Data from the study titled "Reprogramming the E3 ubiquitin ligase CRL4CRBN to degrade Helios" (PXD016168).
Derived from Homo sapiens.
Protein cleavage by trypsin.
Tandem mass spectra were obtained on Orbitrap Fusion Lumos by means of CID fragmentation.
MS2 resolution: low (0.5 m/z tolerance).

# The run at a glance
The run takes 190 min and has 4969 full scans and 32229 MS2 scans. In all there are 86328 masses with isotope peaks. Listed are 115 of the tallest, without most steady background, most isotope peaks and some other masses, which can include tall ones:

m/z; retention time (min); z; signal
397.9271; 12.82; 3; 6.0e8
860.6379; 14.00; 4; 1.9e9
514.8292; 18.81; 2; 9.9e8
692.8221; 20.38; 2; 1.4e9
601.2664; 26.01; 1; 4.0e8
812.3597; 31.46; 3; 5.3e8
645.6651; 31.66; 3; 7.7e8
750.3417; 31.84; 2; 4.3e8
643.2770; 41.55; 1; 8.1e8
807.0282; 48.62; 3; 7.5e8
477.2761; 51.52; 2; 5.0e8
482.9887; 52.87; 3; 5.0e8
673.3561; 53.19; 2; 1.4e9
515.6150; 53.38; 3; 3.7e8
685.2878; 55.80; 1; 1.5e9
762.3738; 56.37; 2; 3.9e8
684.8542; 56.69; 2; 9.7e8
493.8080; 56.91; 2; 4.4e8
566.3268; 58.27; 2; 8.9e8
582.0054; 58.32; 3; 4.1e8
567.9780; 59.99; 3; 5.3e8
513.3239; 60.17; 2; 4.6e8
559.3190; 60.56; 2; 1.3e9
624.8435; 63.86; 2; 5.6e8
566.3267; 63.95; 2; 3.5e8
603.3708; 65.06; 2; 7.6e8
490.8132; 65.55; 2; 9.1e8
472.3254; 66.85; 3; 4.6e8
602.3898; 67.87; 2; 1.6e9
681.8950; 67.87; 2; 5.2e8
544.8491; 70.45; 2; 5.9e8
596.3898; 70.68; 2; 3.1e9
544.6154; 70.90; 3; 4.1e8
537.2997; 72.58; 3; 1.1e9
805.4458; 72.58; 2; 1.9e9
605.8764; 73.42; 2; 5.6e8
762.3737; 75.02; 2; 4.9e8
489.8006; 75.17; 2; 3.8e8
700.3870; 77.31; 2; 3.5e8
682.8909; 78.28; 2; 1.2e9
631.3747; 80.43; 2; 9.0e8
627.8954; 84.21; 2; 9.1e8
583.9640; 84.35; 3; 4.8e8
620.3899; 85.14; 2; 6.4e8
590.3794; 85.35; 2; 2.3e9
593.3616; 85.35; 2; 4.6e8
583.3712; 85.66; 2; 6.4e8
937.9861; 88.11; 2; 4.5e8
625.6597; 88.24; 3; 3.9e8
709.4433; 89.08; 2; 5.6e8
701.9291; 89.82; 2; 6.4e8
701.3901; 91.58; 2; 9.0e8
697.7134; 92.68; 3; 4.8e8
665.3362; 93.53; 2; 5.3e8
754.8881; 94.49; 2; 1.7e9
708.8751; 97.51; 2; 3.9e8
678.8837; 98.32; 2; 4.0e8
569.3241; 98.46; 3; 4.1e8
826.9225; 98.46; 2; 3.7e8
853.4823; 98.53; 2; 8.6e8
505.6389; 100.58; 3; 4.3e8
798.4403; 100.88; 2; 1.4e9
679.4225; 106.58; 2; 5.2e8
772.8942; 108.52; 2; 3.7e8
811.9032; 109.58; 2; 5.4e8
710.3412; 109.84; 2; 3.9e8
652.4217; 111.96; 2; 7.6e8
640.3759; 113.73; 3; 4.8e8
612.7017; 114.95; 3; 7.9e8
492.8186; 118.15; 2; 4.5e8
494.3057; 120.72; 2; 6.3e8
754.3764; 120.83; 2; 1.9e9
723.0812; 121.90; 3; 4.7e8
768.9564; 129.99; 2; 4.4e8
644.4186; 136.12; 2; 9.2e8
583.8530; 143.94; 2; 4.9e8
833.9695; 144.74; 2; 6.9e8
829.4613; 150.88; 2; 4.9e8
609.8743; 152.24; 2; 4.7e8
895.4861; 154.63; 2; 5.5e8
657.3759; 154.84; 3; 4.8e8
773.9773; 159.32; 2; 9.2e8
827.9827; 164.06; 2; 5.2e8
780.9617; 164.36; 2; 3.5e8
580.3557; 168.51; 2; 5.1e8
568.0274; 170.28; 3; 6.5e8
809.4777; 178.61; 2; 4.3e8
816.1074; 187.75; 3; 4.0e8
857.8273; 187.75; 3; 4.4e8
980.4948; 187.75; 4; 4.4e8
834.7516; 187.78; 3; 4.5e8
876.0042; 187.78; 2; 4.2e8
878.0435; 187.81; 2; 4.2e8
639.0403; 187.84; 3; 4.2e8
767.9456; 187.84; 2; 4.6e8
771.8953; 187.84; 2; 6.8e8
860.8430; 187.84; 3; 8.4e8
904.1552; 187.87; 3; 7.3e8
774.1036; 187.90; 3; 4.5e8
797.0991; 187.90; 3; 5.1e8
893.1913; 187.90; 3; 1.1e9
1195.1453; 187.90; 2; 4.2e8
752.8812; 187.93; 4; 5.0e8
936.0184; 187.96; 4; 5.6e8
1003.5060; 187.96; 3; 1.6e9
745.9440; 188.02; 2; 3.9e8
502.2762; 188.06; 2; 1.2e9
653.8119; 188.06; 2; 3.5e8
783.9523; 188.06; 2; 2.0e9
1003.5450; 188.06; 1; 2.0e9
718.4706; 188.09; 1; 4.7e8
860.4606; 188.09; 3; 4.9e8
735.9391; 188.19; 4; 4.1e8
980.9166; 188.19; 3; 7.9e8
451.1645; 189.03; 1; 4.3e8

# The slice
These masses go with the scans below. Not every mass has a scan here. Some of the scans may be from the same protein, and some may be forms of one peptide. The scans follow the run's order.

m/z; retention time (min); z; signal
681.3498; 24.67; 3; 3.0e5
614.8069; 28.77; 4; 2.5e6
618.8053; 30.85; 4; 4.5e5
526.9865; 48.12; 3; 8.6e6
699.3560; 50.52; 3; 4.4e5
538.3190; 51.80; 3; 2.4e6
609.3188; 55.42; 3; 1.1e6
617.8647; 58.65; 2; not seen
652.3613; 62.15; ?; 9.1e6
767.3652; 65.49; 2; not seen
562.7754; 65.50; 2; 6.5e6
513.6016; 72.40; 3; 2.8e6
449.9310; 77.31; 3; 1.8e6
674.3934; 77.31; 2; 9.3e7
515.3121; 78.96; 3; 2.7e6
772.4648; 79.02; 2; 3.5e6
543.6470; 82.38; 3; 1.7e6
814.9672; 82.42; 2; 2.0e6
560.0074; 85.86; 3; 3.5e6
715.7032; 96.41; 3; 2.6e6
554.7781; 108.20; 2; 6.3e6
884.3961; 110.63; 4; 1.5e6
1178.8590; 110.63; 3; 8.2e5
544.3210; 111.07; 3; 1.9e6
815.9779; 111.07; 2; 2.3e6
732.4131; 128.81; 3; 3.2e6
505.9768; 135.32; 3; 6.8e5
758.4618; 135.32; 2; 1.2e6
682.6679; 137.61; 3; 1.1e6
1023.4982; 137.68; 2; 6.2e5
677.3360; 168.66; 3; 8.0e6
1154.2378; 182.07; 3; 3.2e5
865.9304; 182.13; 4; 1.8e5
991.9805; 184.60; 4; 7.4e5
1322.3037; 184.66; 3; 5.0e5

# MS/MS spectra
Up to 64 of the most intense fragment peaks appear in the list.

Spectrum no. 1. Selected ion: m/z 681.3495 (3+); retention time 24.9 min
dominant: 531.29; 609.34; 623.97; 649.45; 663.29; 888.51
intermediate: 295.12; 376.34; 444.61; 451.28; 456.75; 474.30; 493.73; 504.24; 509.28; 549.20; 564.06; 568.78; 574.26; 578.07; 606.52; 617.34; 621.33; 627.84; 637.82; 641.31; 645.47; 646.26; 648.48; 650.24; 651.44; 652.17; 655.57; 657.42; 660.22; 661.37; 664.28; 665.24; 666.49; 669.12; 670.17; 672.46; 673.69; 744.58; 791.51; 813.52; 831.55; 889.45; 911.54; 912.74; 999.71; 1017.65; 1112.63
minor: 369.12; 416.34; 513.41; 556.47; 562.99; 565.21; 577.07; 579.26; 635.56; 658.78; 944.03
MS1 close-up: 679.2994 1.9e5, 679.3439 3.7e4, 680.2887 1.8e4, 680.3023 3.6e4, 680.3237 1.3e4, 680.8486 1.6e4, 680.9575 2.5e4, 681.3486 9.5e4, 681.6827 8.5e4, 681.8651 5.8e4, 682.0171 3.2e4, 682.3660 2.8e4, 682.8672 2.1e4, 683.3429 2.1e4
Candidate peptides:
1. [TMT6plex]-ATATVASVSHPQGPSSC[Carbamidomethyl]R - 99%
Labelled peaks:
- y12++, 649.45
- y8, 888.51
- y6, 663.29
- b9, 1017.65
- b10++, 578.07
- b7-H2O, 813.52
- b4, 574.26
- a5 or y6-H2O, 645.47
- y11++ or y5, 606.52
- b9-H2O, 999.71
- b7, 831.55
- b5-H2O, 655.57
- y10, 1112.63
- y6 isotope, 664.28
- y8 isotope, 889.45
- y4, 509.28
- y7, 791.51
- b6, 744.58
- b4-H2O, 556.47
- y9++, 513.41

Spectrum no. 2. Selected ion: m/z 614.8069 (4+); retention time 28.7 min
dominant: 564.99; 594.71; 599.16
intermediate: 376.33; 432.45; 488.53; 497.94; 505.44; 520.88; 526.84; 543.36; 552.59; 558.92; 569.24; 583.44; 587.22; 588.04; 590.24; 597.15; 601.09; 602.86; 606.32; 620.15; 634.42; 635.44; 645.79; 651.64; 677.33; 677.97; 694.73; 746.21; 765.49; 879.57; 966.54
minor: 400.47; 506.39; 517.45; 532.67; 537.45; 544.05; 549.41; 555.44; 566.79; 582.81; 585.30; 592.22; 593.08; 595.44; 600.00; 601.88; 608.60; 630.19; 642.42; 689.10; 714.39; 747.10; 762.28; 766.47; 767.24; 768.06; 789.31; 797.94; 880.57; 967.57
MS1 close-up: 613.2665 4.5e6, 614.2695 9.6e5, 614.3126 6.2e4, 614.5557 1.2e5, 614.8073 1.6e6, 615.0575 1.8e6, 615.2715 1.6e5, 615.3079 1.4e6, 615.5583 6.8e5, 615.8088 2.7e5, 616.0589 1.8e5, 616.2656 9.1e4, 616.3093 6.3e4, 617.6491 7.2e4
Candidate peptides:
1. [TMT6plex]-K[TMT6plex]M[Oxidation]EPYDDHSNMEEK[TMT6plex] - 99%
Labelled peaks:
- b10+++, 564.99
- y2, 505.44
- y3, 634.42
- b12+++, 651.64
- b9+++, 526.84
- b8++, 746.21
- y7-H2O++, 543.36
- y8-H2O++, 601.09
- b13+++, 694.73
- y4, 765.49
- b7++, 677.33
- y1, 376.33
- b8+++, 497.94
- y5, 879.57
- y3 isotope, 635.44
- y6, 966.54
- y5 isotope, 880.57
- y2 isotope, 506.39
- y4 isotope, 766.47
- y6 isotope, 967.57

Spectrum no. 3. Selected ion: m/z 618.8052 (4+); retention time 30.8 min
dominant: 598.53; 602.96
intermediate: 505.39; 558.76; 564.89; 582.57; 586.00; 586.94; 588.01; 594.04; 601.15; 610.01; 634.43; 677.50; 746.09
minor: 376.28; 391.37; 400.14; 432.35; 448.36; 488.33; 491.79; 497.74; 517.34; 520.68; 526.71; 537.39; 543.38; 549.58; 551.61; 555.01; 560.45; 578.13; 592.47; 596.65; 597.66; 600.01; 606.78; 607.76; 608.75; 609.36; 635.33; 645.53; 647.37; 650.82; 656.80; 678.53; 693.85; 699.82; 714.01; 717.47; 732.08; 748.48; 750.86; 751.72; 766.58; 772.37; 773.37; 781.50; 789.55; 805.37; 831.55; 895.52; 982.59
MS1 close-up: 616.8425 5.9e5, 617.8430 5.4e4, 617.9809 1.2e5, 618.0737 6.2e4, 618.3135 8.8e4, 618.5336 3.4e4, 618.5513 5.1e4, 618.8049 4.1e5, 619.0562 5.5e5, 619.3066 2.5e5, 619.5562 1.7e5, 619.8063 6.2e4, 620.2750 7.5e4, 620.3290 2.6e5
Against scan 2, this peptide measures about 15.99 Da heavier. The peaks in common include that scan's b7++, b8++, b10+++, y1, y2 and y3. Moved by the same mass: that scan's y4 to 781.50.
Candidate peptides:
1. [TMT6plex]-K[TMT6plex]M[Oxidation]EPYDDHSNM[Oxidation]EEK[TMT6plex] - 99%
Labelled peaks:
- b8++, 746.09
- b7++, 677.50
- b10+++, 564.89
- y3, 634.43
- y2, 505.39
- y1, 376.28
- b3++, 432.35
- y7++, 560.45
- y3 isotope, 635.33
- y4, 781.50
- b9++, 789.55

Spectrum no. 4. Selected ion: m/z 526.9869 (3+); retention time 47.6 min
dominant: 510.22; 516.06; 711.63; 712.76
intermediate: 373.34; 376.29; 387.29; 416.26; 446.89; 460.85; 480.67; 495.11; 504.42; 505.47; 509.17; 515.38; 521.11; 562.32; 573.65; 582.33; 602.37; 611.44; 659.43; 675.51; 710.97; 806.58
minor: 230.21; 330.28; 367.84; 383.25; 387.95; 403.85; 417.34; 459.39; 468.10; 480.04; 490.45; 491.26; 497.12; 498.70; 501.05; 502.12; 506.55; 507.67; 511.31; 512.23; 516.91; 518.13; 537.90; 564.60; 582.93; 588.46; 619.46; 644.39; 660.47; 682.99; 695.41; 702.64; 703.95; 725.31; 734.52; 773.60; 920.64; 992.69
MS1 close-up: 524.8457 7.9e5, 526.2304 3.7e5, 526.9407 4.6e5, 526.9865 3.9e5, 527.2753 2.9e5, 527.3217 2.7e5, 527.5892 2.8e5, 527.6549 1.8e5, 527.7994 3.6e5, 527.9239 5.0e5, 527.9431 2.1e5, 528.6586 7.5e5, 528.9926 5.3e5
Candidate peptides:
1. [TMT6plex]-K[TMT6plex]GEFPGEK[TMT6plex] - 99%
Labelled peaks:
- b3++, 387.29
- b4++, 460.85
- y4, 659.43
- parent-H2O+++, 521.11
- b5++, 509.17
- y5, 806.58
- y1, 376.29
- b7++, 602.37
- y3, 562.32
- y4++, 330.28
- b4, 920.64
- b3, 773.60
- b6++, 537.90
- b2, 644.39
- y6-H2O++, 459.39
- y4 isotope, 660.47

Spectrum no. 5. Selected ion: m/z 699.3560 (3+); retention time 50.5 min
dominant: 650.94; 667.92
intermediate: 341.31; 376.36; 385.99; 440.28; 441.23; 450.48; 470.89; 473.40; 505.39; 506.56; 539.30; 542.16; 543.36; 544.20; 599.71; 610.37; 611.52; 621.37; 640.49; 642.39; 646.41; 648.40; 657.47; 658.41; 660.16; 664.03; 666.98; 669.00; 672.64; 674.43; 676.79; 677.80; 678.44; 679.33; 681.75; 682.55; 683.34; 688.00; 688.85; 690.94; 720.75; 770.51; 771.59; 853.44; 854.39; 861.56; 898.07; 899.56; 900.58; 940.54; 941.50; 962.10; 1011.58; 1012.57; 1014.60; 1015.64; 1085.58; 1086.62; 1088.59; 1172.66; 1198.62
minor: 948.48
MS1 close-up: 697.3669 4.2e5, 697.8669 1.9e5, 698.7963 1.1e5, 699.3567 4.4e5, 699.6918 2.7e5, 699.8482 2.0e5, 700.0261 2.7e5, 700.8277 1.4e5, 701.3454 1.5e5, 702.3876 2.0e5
Candidate peptides:
1. [TMT6plex]-ALQDLEN[Deamidated]AASGDAAVHQR - 95%
Labelled peaks:
- b11++, 650.94
- y11++, 542.16
- b4, 657.47
- b6, 899.56
- b5, 770.51
- y12++ or y17+++, 599.71
- y13++, 664.03
- y9, 940.54
- y10++, 506.56
- b6 isotope, 900.58
- b7, 1014.60
- y8, 853.44
- y10, 1011.58
- y3, 440.28
- b5 isotope, 771.59
- b4 isotope, 658.41
- b8, 1085.58
- y9++, 470.89
- y5, 610.37
- y4, 539.30
- y6++, 341.31

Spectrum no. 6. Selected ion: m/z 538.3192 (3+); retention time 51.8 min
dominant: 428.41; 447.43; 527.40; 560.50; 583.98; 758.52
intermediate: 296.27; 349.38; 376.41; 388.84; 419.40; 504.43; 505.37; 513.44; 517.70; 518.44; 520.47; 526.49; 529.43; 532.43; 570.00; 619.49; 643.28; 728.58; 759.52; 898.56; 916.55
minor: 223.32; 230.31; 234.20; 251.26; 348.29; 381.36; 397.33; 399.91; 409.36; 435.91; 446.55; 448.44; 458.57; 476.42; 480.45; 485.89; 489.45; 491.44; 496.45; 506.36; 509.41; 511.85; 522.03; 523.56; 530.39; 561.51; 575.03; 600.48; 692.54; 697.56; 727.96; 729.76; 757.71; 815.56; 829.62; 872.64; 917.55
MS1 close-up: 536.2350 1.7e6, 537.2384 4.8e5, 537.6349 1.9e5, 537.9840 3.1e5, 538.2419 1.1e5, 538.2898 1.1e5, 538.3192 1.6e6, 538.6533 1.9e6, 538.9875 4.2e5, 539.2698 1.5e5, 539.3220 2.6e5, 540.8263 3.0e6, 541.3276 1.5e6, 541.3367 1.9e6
Candidate peptides:
1. [TMT6plex]-VSNIDGTHIAK[TMT6plex] - 99%
Labelled peaks:
- y2, 447.43
- y6++, 428.41
- b5, 758.52
- b8++, 527.40
- y3, 560.50
- b9++, 583.98
- b7, 916.55
- b8-H2O++, 518.44
- b3-NH3, 513.44
- y4++, 349.38
- y1, 376.41
- b10++, 619.49
- parent-H2O+++, 532.43
- b7-H2O, 898.56
- b5 isotope, 759.52
- y4, 697.56
- b6, 815.56
- y2 isotope, 448.44
- y3 isotope, 561.51
- b7 isotope, 917.55

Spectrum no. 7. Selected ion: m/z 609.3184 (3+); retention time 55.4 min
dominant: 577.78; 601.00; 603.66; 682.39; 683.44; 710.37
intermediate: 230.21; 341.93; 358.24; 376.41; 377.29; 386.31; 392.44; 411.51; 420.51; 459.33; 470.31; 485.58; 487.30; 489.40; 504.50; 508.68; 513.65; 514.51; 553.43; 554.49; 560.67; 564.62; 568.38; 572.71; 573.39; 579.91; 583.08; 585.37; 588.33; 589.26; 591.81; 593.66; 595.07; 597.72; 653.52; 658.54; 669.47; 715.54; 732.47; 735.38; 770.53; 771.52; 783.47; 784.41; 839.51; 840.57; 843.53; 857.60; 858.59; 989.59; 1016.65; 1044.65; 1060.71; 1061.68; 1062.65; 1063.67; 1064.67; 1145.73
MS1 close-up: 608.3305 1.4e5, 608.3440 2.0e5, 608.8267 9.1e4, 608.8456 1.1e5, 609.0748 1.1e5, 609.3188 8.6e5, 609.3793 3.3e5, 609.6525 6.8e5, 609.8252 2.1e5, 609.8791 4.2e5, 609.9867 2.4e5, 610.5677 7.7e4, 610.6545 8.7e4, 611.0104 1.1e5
Candidate peptides:
1. [TMT6plex]-QPLTTSWTPDHTGR - 99%
Labelled peaks:
- y6, 682.39
- parent-H2O+++, 603.66
- y7, 783.47
- y6++, 341.93
- b6, 857.60
- y7 isotope, 784.41
- y7++, 392.44
- b6-NH3, 840.57
- b6-H2O, 839.51
- y4, 470.31
- b5, 770.53
- b1, 358.24
- b4, 669.47
- y5, 585.37
- b3, 568.38
- y8++, 485.58

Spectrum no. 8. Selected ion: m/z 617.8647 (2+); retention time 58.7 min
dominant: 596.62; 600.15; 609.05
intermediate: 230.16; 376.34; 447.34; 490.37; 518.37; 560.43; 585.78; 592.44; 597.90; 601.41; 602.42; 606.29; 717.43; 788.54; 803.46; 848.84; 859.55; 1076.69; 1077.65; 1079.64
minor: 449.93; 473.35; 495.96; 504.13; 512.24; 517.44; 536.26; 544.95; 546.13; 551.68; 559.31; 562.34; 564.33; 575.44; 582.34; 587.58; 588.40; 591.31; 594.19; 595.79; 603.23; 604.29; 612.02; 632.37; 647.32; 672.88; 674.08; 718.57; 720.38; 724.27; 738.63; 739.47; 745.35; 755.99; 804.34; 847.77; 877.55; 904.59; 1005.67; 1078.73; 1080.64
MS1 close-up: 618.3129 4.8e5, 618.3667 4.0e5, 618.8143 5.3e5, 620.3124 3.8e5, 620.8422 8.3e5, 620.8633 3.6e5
Candidate peptides:
1. [TMT6plex]-TWAEAAK[TMT6plex] - 99%
Labelled peaks:
- parent-H2O++, 609.05
- y1, 376.34
- y3, 518.37
- b4, 717.43
- b6, 859.55
- b5, 788.54
- y2, 447.34
- a3, 560.43
- b2, 517.44
- y6, 904.59
- b3, 588.40

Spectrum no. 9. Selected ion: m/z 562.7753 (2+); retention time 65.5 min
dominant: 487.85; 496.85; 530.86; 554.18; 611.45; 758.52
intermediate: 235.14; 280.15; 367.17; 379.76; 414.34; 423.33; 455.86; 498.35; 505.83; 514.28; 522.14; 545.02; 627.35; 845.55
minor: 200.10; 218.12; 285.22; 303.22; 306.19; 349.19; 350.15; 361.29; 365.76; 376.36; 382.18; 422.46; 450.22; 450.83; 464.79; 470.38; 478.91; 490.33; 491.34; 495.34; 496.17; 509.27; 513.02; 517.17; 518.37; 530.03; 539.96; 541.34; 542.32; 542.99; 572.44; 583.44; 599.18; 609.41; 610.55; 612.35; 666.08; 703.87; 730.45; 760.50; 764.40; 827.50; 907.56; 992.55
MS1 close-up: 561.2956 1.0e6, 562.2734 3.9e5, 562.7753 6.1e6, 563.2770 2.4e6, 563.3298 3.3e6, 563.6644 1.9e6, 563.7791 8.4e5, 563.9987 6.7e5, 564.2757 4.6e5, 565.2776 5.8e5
Candidate peptides:
1. [TMT6plex]-MHIFSM[Oxidation]N - 99%
Labelled peaks:
- b4, 758.52
- parent-H2O++, 554.18
- b3, 611.45
- b6++, 496.85
- b2, 498.35
- y3, 367.17
- y4, 514.28
- b5, 845.55
- b5++, 423.33
- b5-H2O++, 414.34
- y2, 280.15
- b4++, 379.76
- y5, 627.35
- a3, 583.44
- b5-H2O, 827.50
- b1, 361.29
- y4-H2O, 496.17
- y3-H2O, 349.19
- y6, 764.40
- b3 isotope, 612.35
- b6, 992.55

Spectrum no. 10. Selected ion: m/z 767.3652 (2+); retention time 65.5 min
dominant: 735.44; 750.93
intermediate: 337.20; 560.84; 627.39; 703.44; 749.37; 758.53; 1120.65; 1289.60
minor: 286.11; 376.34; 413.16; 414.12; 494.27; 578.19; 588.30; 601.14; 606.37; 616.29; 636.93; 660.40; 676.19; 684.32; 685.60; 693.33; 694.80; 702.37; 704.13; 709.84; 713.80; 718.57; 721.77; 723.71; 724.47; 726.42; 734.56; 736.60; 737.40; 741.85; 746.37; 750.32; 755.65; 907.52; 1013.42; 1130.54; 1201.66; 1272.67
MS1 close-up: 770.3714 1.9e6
Candidate peptides:
1. [TMT6plex]-C[Carbamidomethyl]AM[Oxidation]LEYTTGSR - 90%
Labelled peaks:
- b4-H2O, 703.44
- parent-H2O++, 758.53
- b9, 1272.67

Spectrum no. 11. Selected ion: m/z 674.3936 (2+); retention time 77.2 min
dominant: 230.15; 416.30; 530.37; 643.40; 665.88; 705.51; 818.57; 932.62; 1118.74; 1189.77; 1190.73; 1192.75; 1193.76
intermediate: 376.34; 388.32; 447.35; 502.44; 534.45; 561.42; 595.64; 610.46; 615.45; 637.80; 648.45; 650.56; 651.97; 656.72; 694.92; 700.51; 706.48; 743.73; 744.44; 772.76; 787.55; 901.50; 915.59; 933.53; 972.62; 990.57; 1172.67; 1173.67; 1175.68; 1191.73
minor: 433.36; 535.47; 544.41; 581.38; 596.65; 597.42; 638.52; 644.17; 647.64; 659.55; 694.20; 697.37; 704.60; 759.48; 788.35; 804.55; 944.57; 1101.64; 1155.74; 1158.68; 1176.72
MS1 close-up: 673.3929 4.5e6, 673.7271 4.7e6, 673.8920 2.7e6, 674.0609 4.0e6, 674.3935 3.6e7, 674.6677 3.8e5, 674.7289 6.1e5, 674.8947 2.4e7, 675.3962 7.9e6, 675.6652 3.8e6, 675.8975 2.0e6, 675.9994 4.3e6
Candidate peptides:
1. [TMT6plex]-WNLGSNAK[TMT6plex] - 99%
Labelled peaks:
- parent-H2O++, 665.88
- y5, 705.51
- y7, 932.62
- b2, 530.37
- b3, 643.40
- y6, 818.57
- b1, 416.30
- y1, 376.34
- a3, 615.45
- y4, 648.45
- b7, 972.62
- b6, 901.50
- y2, 447.35
- y3, 561.42
- a1, 388.32
- b4, 700.51
- b5, 787.55
- y7-NH3, 915.59
- a2, 502.44
- y7 isotope, 933.53
- y5 isotope, 706.48
- a7, 944.57
- a5, 759.48
- b5 isotope, 788.35
- y3-NH3, 544.41

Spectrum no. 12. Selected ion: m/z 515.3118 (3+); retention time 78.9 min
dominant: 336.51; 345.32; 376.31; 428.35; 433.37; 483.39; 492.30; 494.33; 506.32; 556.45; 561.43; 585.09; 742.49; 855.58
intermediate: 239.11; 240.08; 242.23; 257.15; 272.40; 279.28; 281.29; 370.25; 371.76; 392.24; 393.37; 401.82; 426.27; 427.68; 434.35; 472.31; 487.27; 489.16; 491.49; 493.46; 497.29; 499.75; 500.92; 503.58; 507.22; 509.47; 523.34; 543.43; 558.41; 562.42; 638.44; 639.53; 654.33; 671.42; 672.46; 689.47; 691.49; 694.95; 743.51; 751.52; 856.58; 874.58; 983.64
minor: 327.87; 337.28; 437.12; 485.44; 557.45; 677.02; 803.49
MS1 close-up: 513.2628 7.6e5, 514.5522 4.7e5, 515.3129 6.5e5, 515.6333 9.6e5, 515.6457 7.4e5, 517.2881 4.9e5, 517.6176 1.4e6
Candidate peptides:
1. [TMT6plex]-NVDLAIQQGK[TMT6plex] - 99%
Labelled peaks:
- b6++, 428.35
- y2, 433.37
- b5, 742.49
- y3, 561.43
- b6, 855.58
- y1, 376.31
- b8++, 556.45
- y4++, 345.32
- b7-H2O++, 483.39
- b7++, 492.30
- b9++, 585.09
- b3, 558.41
- y3 isotope, 562.42
- y4, 689.47
- y5++, 401.82
- b5++, 371.76
- b7, 983.64
- y3++, 281.29
- parent-H2O+++, 509.47
- y4-NH3, 672.46
- b4, 671.42
- b2-NH3, 426.27
- b5 isotope, 743.51
- b6 isotope, 856.58
- y3-H2O, 543.43
- y2 isotope, 434.35

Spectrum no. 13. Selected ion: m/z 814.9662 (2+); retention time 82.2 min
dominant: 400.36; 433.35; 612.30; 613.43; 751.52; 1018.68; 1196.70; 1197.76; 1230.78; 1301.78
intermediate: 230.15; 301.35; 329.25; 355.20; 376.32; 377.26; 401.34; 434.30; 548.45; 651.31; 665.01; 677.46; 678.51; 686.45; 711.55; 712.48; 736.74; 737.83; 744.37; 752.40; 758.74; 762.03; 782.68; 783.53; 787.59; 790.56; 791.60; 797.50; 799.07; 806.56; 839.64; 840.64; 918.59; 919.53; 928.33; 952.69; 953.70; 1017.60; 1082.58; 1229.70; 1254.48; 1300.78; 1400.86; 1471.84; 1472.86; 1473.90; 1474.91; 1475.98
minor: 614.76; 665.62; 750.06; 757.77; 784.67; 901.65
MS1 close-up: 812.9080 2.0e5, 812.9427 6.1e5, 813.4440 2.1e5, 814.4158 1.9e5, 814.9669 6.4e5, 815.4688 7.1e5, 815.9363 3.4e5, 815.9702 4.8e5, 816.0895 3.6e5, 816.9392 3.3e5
Candidate peptides:
1. [TMT6plex]-VAPDVQIEDGK[TMT6plex] - 99%
Labelled peaks:
- y2, 433.35
- b4, 612.30
- b2, 400.36
- b9, 1196.70
- y2 isotope, 434.30
- y9, 1229.70
- y7, 1017.60
- b1, 329.25
- y1, 376.32
- y4, 677.46
- y5, 790.56
- a1, 301.35
- b2 isotope, 401.34
- y3, 548.45
- y10, 1300.78
- b5, 711.55
- y6, 918.59
- b6, 839.64
- b7, 952.69
- y4 isotope, 678.51
- y6-NH3, 901.65

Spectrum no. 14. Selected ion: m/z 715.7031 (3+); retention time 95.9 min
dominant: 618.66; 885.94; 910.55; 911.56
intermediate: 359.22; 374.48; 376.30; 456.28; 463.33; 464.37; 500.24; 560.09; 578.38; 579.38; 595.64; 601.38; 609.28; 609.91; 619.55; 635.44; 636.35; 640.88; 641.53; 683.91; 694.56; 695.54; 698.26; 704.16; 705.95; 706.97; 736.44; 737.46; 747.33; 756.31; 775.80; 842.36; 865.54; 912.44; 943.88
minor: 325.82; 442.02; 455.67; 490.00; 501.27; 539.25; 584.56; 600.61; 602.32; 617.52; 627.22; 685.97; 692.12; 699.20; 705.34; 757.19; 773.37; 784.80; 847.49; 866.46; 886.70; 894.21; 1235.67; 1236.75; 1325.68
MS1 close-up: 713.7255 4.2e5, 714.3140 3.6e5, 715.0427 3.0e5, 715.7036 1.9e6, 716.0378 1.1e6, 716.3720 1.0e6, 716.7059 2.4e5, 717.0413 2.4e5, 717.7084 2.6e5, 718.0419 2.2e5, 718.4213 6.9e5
Candidate peptides:
1. [TMT6plex]-EPPPPYPC[Carbamidomethyl]IETGDSK[TMT6plex] - 99%
Labelled peaks:
- y9++, 618.66
- b6, 910.55
- b11++, 756.31
- y4, 635.44
- y1, 376.30
- y2, 463.33
- y5, 736.44
- y3, 578.38
- y9-H2O++, 609.28
- y4 isotope, 636.35
- b13++, 842.36
- b1, 359.22
- y6, 865.54
- y3 isotope, 579.38
- b9++, 640.88
- y5 isotope, 737.46
- b2, 456.28
- y2 isotope, 464.37
- y6 isotope, 866.46
- y9, 1235.67
- y14++, 894.21
- y6-H2O, 847.49
- y9 isotope, 1236.75
- y7++, 490.00

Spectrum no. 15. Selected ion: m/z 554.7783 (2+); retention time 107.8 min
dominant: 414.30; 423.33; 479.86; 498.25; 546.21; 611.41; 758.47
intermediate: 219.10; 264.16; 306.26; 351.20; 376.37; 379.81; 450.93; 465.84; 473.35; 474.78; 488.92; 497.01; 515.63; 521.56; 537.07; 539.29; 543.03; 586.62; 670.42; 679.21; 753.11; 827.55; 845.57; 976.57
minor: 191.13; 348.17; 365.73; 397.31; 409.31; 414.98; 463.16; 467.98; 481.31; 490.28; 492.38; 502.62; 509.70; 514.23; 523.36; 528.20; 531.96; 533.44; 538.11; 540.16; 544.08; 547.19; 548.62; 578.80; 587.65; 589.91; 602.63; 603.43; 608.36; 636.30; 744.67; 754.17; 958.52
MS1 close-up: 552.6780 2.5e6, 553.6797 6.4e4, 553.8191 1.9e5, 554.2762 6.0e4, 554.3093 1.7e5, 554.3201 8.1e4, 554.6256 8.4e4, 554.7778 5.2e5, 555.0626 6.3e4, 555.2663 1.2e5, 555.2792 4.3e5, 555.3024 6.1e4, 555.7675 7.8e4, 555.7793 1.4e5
Relative to scan 9, the neutral mass is about 15.99 Da lighter. Recurring here: that scan's b4, b4++, b5 and b5++. Shifted by that mass, divided by the ion's charge: that scan's b6 to 976.57, b6++ to 488.92, y2 to 264.16, y3 to 351.20, y4 to 498.25.
Candidate peptides:
1. [TMT6plex]-MHIFSMN - 85%
Labelled peaks:
- parent-H2O++, 546.21
- b5++, 423.33
- b4, 758.47
- b3 or y5, 611.41
- y4, 498.25
- b5, 845.57
- b4++, 379.81
- b6++, 488.92
- y2, 264.16
- y3, 351.20
- b6, 976.57
- b5-H2O, 827.55
- b6-H2O, 958.52

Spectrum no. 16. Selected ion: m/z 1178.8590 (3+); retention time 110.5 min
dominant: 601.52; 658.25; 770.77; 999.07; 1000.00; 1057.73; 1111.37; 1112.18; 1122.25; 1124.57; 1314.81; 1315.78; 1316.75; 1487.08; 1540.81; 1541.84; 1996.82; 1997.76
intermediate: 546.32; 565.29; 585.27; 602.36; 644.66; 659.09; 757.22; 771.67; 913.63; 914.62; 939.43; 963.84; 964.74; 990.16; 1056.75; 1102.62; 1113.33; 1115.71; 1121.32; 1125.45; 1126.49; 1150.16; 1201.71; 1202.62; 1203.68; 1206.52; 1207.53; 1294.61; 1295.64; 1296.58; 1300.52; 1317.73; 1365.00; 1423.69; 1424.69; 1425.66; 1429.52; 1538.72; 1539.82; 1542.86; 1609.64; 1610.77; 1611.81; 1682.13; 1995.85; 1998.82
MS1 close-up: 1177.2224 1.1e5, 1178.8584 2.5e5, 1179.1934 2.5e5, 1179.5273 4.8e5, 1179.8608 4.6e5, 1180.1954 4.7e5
Candidate peptides:
1. [TMT6plex]-FAHSGLAC[Carbamidomethyl]QLPQPC[Carbamidomethyl]EADEGLGEEEDSSSER - 90%
Labelled peaks:
- b18-H2O++, 1112.18
- y20++, 1111.37
- b10, 1314.81
- b10++, 658.25
- b9++, 601.52
- b16 isotope, 1997.76
- b12++, 770.77
- y10, 1124.57
- b16, 1996.82
- b12, 1539.82
- y12, 1294.61
- b17++, 1056.75
- b15++, 963.84
- y13, 1423.69
- y10 isotope, 1125.45
- b7, 913.63
- b16-H2O++ or y18-NH3++, 990.16
- b9, 1201.71
- y5, 565.29
- b7 isotope, 914.62
- b3, 585.27
- b20++, 1206.52
- y15 isotope, 1610.77
- b9 isotope, 1202.62
- y15, 1609.64
- y18, 1995.85
- y14, 1538.72
- b18++, 1121.32

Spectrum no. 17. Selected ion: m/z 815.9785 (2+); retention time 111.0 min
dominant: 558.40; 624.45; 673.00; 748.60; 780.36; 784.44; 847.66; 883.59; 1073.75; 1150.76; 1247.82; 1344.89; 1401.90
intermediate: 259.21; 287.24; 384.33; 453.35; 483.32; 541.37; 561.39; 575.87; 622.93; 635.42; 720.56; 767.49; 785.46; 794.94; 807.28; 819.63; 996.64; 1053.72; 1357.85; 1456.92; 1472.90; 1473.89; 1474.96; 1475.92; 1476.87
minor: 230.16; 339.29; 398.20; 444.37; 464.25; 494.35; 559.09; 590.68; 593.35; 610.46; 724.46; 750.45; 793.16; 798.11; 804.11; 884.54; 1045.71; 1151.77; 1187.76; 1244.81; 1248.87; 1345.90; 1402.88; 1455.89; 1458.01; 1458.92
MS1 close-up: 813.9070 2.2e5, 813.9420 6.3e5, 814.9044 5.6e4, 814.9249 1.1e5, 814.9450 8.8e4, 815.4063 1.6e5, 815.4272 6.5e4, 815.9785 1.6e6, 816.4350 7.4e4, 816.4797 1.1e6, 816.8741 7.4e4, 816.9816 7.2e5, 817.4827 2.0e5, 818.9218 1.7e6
Candidate peptides:
1. [TMT6plex]-GPPPGIVPENGLVR - 99%
Labelled peaks:
- b7, 847.66
- y13++, 673.00
- y7, 784.44
- y13, 1344.89
- y12++, 624.45
- y11, 1150.76
- y12, 1247.82
- b6, 748.60
- y5, 558.40
- b9, 1073.75
- y8, 883.59
- b1, 287.24
- parent-H2O++, 807.28
- b13, 1456.92
- a6, 720.56
- b2, 384.33
- y10, 1053.72
- y11++, 575.87
- b5, 635.42
- b12, 1357.85
- y7-NH3, 767.49
- y9, 996.64
- b4-NH3, 561.39
- a3, 453.35
- a7, 819.63
- y5-NH3, 541.37
- y7 isotope, 785.46
- a1, 259.21
- b10, 1187.76
- y13 isotope, 1345.90
- b11, 1244.81
- a9, 1045.71
- y4, 444.37
- y8 isotope, 884.54
- b13 isotope, 1458.01
- y12 isotope, 1248.87
- y11 isotope, 1151.77

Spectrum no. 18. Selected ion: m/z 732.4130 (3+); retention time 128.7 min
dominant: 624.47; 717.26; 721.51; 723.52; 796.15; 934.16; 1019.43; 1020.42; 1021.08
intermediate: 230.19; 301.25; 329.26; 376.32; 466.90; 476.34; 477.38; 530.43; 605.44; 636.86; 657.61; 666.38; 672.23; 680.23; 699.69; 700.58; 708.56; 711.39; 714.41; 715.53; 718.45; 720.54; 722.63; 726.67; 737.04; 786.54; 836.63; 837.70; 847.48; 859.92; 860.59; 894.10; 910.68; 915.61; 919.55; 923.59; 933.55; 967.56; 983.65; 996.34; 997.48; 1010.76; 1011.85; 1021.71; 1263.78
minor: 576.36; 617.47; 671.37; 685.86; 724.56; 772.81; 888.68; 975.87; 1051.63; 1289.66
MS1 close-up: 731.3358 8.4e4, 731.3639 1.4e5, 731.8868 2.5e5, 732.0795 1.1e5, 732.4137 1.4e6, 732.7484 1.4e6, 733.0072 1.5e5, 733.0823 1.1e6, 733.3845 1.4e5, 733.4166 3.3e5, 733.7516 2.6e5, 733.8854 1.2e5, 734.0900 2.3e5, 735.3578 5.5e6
Candidate peptides:
1. [TMT6plex]-VFEGNRPT[Formyl]NSIVFTK[TMT6plex] - 80%
2. [TMT6plex]-VFEGNRPTNS[Formyl]IVFTK[TMT6plex] - 5%
Labelled peaks (top candidate):
- y14++, 934.16
- y12++, 796.15
- y3, 624.47
- y4, 723.52
- b12++, 786.54
- b10++, 680.23
- b3, 605.44
- y2, 477.38
- b6++, 466.90
- y1, 376.32
- b6-NH3, 915.61
- b1, 329.26
- y9, 1263.78
- parent-H2O+++, 726.67
- b13++, 859.92
- b14++, 910.68
- b11++, 737.04
- y5, 836.63
- b2, 476.34
- b9++, 636.86
- y6, 923.59
- a1, 301.25
- y5 isotope, 837.70
- y4 isotope, 724.56
- b10-H2O++, 671.37

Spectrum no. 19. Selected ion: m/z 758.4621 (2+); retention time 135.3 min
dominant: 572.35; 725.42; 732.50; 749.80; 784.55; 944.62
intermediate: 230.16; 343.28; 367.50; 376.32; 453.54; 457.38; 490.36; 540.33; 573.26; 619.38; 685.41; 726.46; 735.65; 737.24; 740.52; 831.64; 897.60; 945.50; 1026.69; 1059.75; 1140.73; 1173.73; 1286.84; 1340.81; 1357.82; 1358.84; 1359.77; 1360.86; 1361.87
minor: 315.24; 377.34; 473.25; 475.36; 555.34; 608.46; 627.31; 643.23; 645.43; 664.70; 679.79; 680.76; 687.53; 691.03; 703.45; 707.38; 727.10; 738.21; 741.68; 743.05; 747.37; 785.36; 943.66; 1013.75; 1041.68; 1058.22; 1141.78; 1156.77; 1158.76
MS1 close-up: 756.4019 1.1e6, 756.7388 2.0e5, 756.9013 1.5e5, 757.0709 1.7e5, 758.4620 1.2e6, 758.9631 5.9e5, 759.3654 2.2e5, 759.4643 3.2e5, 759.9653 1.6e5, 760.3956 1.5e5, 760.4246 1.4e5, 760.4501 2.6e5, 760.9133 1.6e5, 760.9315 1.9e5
Candidate peptides:
1. [TMT6plex]-LNDLVLENK[TMT6plex] - 99%
Labelled peaks:
- b3, 572.35
- y6, 944.62
- y4, 732.50
- parent-H2O++, 749.80
- b5, 784.55
- y2, 490.36
- b7, 1026.69
- b4, 685.41
- y8, 1173.73
- y5, 831.64
- b6, 897.60
- y3, 619.38
- b1, 343.28
- y7, 1059.75
- y1, 376.32
- b8, 1140.73
- b2, 457.38
- y6 isotope, 945.50
- b3 isotope, 573.26
- b8 isotope, 1141.78
- b5 isotope, 785.36
- a1, 315.24
- y7-H2O, 1041.68
- y8-NH3, 1156.77
- b3-NH3, 555.34

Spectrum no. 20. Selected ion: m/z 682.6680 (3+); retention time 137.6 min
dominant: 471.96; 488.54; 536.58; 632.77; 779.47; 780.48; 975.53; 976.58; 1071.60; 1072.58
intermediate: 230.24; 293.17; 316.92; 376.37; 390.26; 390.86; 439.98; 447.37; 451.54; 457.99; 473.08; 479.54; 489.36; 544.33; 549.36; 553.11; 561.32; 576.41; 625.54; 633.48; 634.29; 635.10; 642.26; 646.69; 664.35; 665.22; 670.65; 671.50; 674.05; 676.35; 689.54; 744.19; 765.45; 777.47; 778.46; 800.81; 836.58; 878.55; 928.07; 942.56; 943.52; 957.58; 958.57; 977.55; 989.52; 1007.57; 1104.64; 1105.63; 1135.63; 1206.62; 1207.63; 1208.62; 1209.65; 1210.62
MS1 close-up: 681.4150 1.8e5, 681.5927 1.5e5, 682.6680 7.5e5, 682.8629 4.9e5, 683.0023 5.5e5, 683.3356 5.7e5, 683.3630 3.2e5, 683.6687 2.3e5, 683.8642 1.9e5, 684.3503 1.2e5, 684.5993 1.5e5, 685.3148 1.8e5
Candidate peptides:
1. [TMT6plex]-SPM[Oxidation]AFYEPTLDC[Carbamidomethyl]TLR - 99%
Labelled peaks:
- y8++, 488.54
- y8, 975.53
- b6++, 471.96
- b7++, 536.58
- b5, 779.47
- b7, 1071.60
- b5 isotope, 780.48
- y5, 664.35
- y9++, 553.11
- y8-H2O++, 479.54
- b6, 942.56
- y7, 878.55
- y9, 1104.64
- y8-NH3, 958.57
- y10-H2O++, 625.54
- y4, 549.36
- y7++, 439.98
- b3, 561.32
- y8-H2O, 957.58
- y6, 777.47

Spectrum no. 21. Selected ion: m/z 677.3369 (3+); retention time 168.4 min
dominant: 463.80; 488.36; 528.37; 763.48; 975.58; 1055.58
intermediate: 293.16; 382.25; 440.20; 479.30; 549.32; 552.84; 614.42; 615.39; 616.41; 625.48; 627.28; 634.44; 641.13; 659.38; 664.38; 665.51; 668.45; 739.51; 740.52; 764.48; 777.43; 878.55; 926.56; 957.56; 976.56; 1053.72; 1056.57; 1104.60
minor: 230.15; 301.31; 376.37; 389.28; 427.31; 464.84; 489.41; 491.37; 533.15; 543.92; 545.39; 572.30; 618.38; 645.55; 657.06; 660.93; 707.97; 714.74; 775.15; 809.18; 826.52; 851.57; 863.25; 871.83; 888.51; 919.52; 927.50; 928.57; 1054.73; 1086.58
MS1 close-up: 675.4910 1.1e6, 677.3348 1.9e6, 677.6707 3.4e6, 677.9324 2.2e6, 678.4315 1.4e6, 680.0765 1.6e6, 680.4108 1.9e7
Against scan 20, this peptide measures about 15.99 Da lighter. Shared peaks include that scan's y4, y5, y6, y7, y8, y8++, y9 and y9++. Moved by the same mass, divided by the ion's charge: scan 20's b3 to 545.39, b5 to 763.48, b6 to 926.56, b6++ to 463.80, b7 to 1055.58.
Candidate peptides:
1. [TMT6plex]-SPMAFYEPTLDC[Carbamidomethyl]TLR - 99%
Labelled peaks:
- y8++, 488.36
- y8, 975.58
- b5, 763.48
- b7, 1055.58
- b6++, 463.80
- b7++, 528.37
- b4, 616.41
- y5, 664.38
- b6, 926.56
- y8-H2O++, 479.30
- y9++, 552.84
- y8-H2O, 957.56
- y10++, 634.44
- y6, 777.43
- y8 isotope, 976.56
- b5 isotope, 764.48
- b7 isotope, 1056.57
- y9, 1104.60
- y5 isotope, 665.51
- y4, 549.32
- y7, 878.55
- b14-H2O++, 919.52
- b9-H2O++, 618.38
- b14++, 928.57
- b3, 545.39
- y11++, 707.97
- y9-H2O, 1086.58
- b6 isotope, 927.50
- y13++, 809.18
- y3, 389.28

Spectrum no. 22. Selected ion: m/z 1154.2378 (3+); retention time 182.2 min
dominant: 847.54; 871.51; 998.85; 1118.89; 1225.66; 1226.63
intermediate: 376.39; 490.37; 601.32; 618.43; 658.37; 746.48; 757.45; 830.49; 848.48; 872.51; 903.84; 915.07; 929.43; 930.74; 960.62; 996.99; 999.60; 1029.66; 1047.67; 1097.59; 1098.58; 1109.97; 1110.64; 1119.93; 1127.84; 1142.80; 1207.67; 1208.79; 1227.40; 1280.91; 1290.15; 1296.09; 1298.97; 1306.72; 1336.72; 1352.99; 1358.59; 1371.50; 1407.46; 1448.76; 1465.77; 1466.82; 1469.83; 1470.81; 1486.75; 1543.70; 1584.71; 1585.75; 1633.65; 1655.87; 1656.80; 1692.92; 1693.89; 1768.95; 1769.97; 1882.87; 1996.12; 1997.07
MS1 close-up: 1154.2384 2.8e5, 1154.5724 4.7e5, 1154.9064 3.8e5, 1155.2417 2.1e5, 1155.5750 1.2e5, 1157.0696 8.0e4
Candidate peptides:
1. [TMT6plex]-TPDVDNPEQPFDALNIEEC[Carbamidomethyl]SLTQQNK[TMT6plex] - 99%
Labelled peaks:
- b9, 1225.66
- b16++, 998.85
- y17++, 1118.89
- b9 isotope, 1226.63
- y5, 847.54
- b6, 871.51
- y10, 1465.77
- b25++, 1543.70
- y4, 746.48
- b8, 1097.59
- y20++, 1296.09
- y3, 618.43
- b14, 1768.95
- b14 isotope, 1769.97
- b16 isotope, 1997.07
- y7, 1047.67
- b22++, 1358.59
- b6 isotope, 872.51
- b11, 1469.83
- y10 isotope, 1466.82
- b16, 1996.12
- y2, 490.37
- y5 isotope, 848.48
- b8 isotope, 1098.58
- b5, 757.45
- y9, 1336.72
- y6, 960.62
- y10-NH3, 1448.76
- y15++, 996.99
- y1, 376.39
- y5-NH3, 830.49
- b13 isotope, 1656.80
- b18++, 1127.84
- y12, 1692.92
- y7-H2O, 1029.66
- y13++, 903.84
- b13, 1655.87
- y12 isotope, 1693.89
- b15, 1882.87
- y3-NH3, 601.32
- y21++, 1352.99
- b11 isotope, 1470.81
- b12, 1584.71
- b12 isotope, 1585.75

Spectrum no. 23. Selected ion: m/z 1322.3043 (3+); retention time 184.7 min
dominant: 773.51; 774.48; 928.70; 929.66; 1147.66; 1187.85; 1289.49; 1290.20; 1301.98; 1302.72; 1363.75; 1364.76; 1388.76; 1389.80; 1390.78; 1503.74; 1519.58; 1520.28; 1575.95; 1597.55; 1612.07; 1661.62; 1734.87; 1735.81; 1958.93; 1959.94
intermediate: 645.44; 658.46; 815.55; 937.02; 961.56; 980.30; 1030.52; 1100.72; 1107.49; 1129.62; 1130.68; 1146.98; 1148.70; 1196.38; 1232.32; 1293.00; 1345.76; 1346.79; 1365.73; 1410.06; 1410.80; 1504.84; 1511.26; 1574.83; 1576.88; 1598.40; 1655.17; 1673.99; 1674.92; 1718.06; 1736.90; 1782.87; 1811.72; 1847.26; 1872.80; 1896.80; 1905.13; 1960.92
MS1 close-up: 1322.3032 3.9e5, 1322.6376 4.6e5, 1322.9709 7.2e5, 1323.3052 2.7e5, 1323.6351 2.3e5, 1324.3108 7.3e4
Candidate peptides:
1. [TMT6plex]-DSLLDTSSVSEPNVSFVSHC[Carbamidomethyl]ADSNSGDIAVIEEVR - 99%
Labelled peaks:
- b5, 773.51
- b24++, 1389.80
- b11 isotope, 1364.76
- b11, 1363.75
- y8, 928.70
- y13, 1388.76
- b22++, 1289.49
- y24++, 1301.98
- b28++, 1575.95
- b27++, 1519.58
- y16 isotope, 1735.81
- y18 isotope, 1959.94
- y14, 1503.74
- b9, 1147.66
- y18, 1958.93
- y8 isotope, 929.66
- b5 isotope, 774.48
- y16, 1734.87
- y15 or b13, 1574.83
- y5, 645.44
- b11-H2O, 1345.76
- y14 isotope, 1504.84
- b9-H2O, 1129.62
- y21++, 1146.98
- y18++, 980.30
- y26++, 1410.06
- y7, 815.55
- b20++ or y22++, 1196.38
- b9 isotope, 1148.70
- y10, 1100.72
- b4, 658.46
- b7, 961.56
- b14, 1673.99

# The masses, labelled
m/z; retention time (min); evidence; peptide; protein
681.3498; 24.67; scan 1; [TMT6plex]-ATATVASVSHPQGPSSC[Carbamidomethyl]R; ASXL2
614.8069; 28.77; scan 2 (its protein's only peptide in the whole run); [TMT6plex]-K[TMT6plex]M[Oxidation]EPYDDHSNMEEK[TMT6plex]; HAUS6 (rests on one peptide)
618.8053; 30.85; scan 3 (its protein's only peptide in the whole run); [TMT6plex]-K[TMT6plex]M[Oxidation]EPYDDHSNM[Oxidation]EEK[TMT6plex]; HAUS6 (rests on one peptide)
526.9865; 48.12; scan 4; [TMT6plex]-K[TMT6plex]GEFPGEK[TMT6plex]; GTF3C1
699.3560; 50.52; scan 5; [TMT6plex]-ALQDLEN[Deamidated]AASGDAAVHQR; RPRD1A
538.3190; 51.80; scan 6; [TMT6plex]-VSNIDGTHIAK[TMT6plex]; GPI
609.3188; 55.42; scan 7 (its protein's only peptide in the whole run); [TMT6plex]-QPLTTSWTPDHTGR; ATP2A3 (rests on one peptide)
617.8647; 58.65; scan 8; [TMT6plex]-TWAEAAK[TMT6plex]; ASXL2
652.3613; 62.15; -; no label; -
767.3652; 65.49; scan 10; [TMT6plex]-C[Carbamidomethyl]AM[Oxidation]LEYTTGSR; GTF3C1
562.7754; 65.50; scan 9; [TMT6plex]-MHIFSM[Oxidation]N; UBA2
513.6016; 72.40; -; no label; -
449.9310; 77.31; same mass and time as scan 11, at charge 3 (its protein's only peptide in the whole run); [TMT6plex]-WNLGSNAK[TMT6plex]; CD3G (rests on one peptide)
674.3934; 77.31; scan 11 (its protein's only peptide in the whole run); [TMT6plex]-WNLGSNAK[TMT6plex]; CD3G (rests on one peptide)
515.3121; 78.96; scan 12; [TMT6plex]-NVDLAIQQGK[TMT6plex]; DMXL1
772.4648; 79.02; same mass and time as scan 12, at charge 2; [TMT6plex]-NVDLAIQQGK[TMT6plex]; DMXL1
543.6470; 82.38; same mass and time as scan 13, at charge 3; [TMT6plex]-VAPDVQIEDGK[TMT6plex]; UBA2
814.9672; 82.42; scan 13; [TMT6plex]-VAPDVQIEDGK[TMT6plex]; UBA2
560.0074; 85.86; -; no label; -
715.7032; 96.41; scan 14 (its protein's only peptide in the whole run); [TMT6plex]-EPPPPYPC[Carbamidomethyl]IETGDSK[TMT6plex]; NTAQ1 (rests on one peptide)
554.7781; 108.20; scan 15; [TMT6plex]-MHIFSMN; UBA2
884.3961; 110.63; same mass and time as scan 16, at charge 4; [TMT6plex]-FAHSGLAC[Carbamidomethyl]QLPQPC[Carbamidomethyl]EADEGLGEEEDSSSER; FAM193B
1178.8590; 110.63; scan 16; [TMT6plex]-FAHSGLAC[Carbamidomethyl]QLPQPC[Carbamidomethyl]EADEGLGEEEDSSSER; FAM193B
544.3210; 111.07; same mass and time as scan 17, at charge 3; [TMT6plex]-GPPPGIVPENGLVR; FAM193B
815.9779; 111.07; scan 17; [TMT6plex]-GPPPGIVPENGLVR; FAM193B
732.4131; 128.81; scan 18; [TMT6plex]-VFEGNRPT[Formyl]NSIVFTK[TMT6plex] (site uncertain); GPI
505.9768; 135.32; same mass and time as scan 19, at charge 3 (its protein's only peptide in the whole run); [TMT6plex]-LNDLVLENK[TMT6plex]; NFIL3 (rests on one peptide)
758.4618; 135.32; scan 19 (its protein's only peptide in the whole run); [TMT6plex]-LNDLVLENK[TMT6plex]; NFIL3 (rests on one peptide)
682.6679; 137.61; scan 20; [TMT6plex]-SPM[Oxidation]AFYEPTLDC[Carbamidomethyl]TLR; GTF3C1
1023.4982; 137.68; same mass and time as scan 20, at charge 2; [TMT6plex]-SPM[Oxidation]AFYEPTLDC[Carbamidomethyl]TLR; GTF3C1
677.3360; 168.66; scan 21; [TMT6plex]-SPMAFYEPTLDC[Carbamidomethyl]TLR; GTF3C1
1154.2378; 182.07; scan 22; [TMT6plex]-TPDVDNPEQPFDALNIEEC[Carbamidomethyl]SLTQQNK[TMT6plex]; DMXL1
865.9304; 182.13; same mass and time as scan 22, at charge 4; [TMT6plex]-TPDVDNPEQPFDALNIEEC[Carbamidomethyl]SLTQQNK[TMT6plex]; DMXL1
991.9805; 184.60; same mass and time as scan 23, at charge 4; [TMT6plex]-DSLLDTSSVSEPNVSFVSHC[Carbamidomethyl]ADSNSGDIAVIEEVR; GTF3C1
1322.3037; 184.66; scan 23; [TMT6plex]-DSLLDTSSVSEPNVSFVSHC[Carbamidomethyl]ADSNSGDIAVIEEVR; GTF3C1

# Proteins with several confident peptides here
- Scans 1 and 8: 2 peptides of Putative Polycomb group protein ASXL2 (ASXL2, Q76L83). These scans cover residues 12-18 and 811-828 of its 1435 residues.
- Scans 4, 10, 20, 21 and 23: 4 peptides of General transcription factor 3C polypeptide 1 (GTF3C1, Q12789). These scans cover residues 551-585, 1091-1101, 1233-1240 and 2078-2092 of its 2109 residues.
- Scans 6 and 18: 2 peptides of Glucose-6-phosphate isomerase (GPI, P06744). These scans cover residues 184-194 and 467-481 of its 558 residues.
- Scans 9, 13 and 15: 2 peptides of SUMO-activating enzyme subunit 2 (UBA2, Q9UBT2). These scans cover residues 363-369 and 476-486 of its 640 residues.
- Scans 12 and 22: 2 peptides of DmX-like protein 1 (DMXL1, Q9Y485). These scans cover residues 554-563 and 663-688 of its 3027 residues.
- Scans 16 and 17: 2 peptides of Protein FAM193B (FAM193B, Q96PV7). These scans cover residues 368-397 and 652-665 of its 902 residues.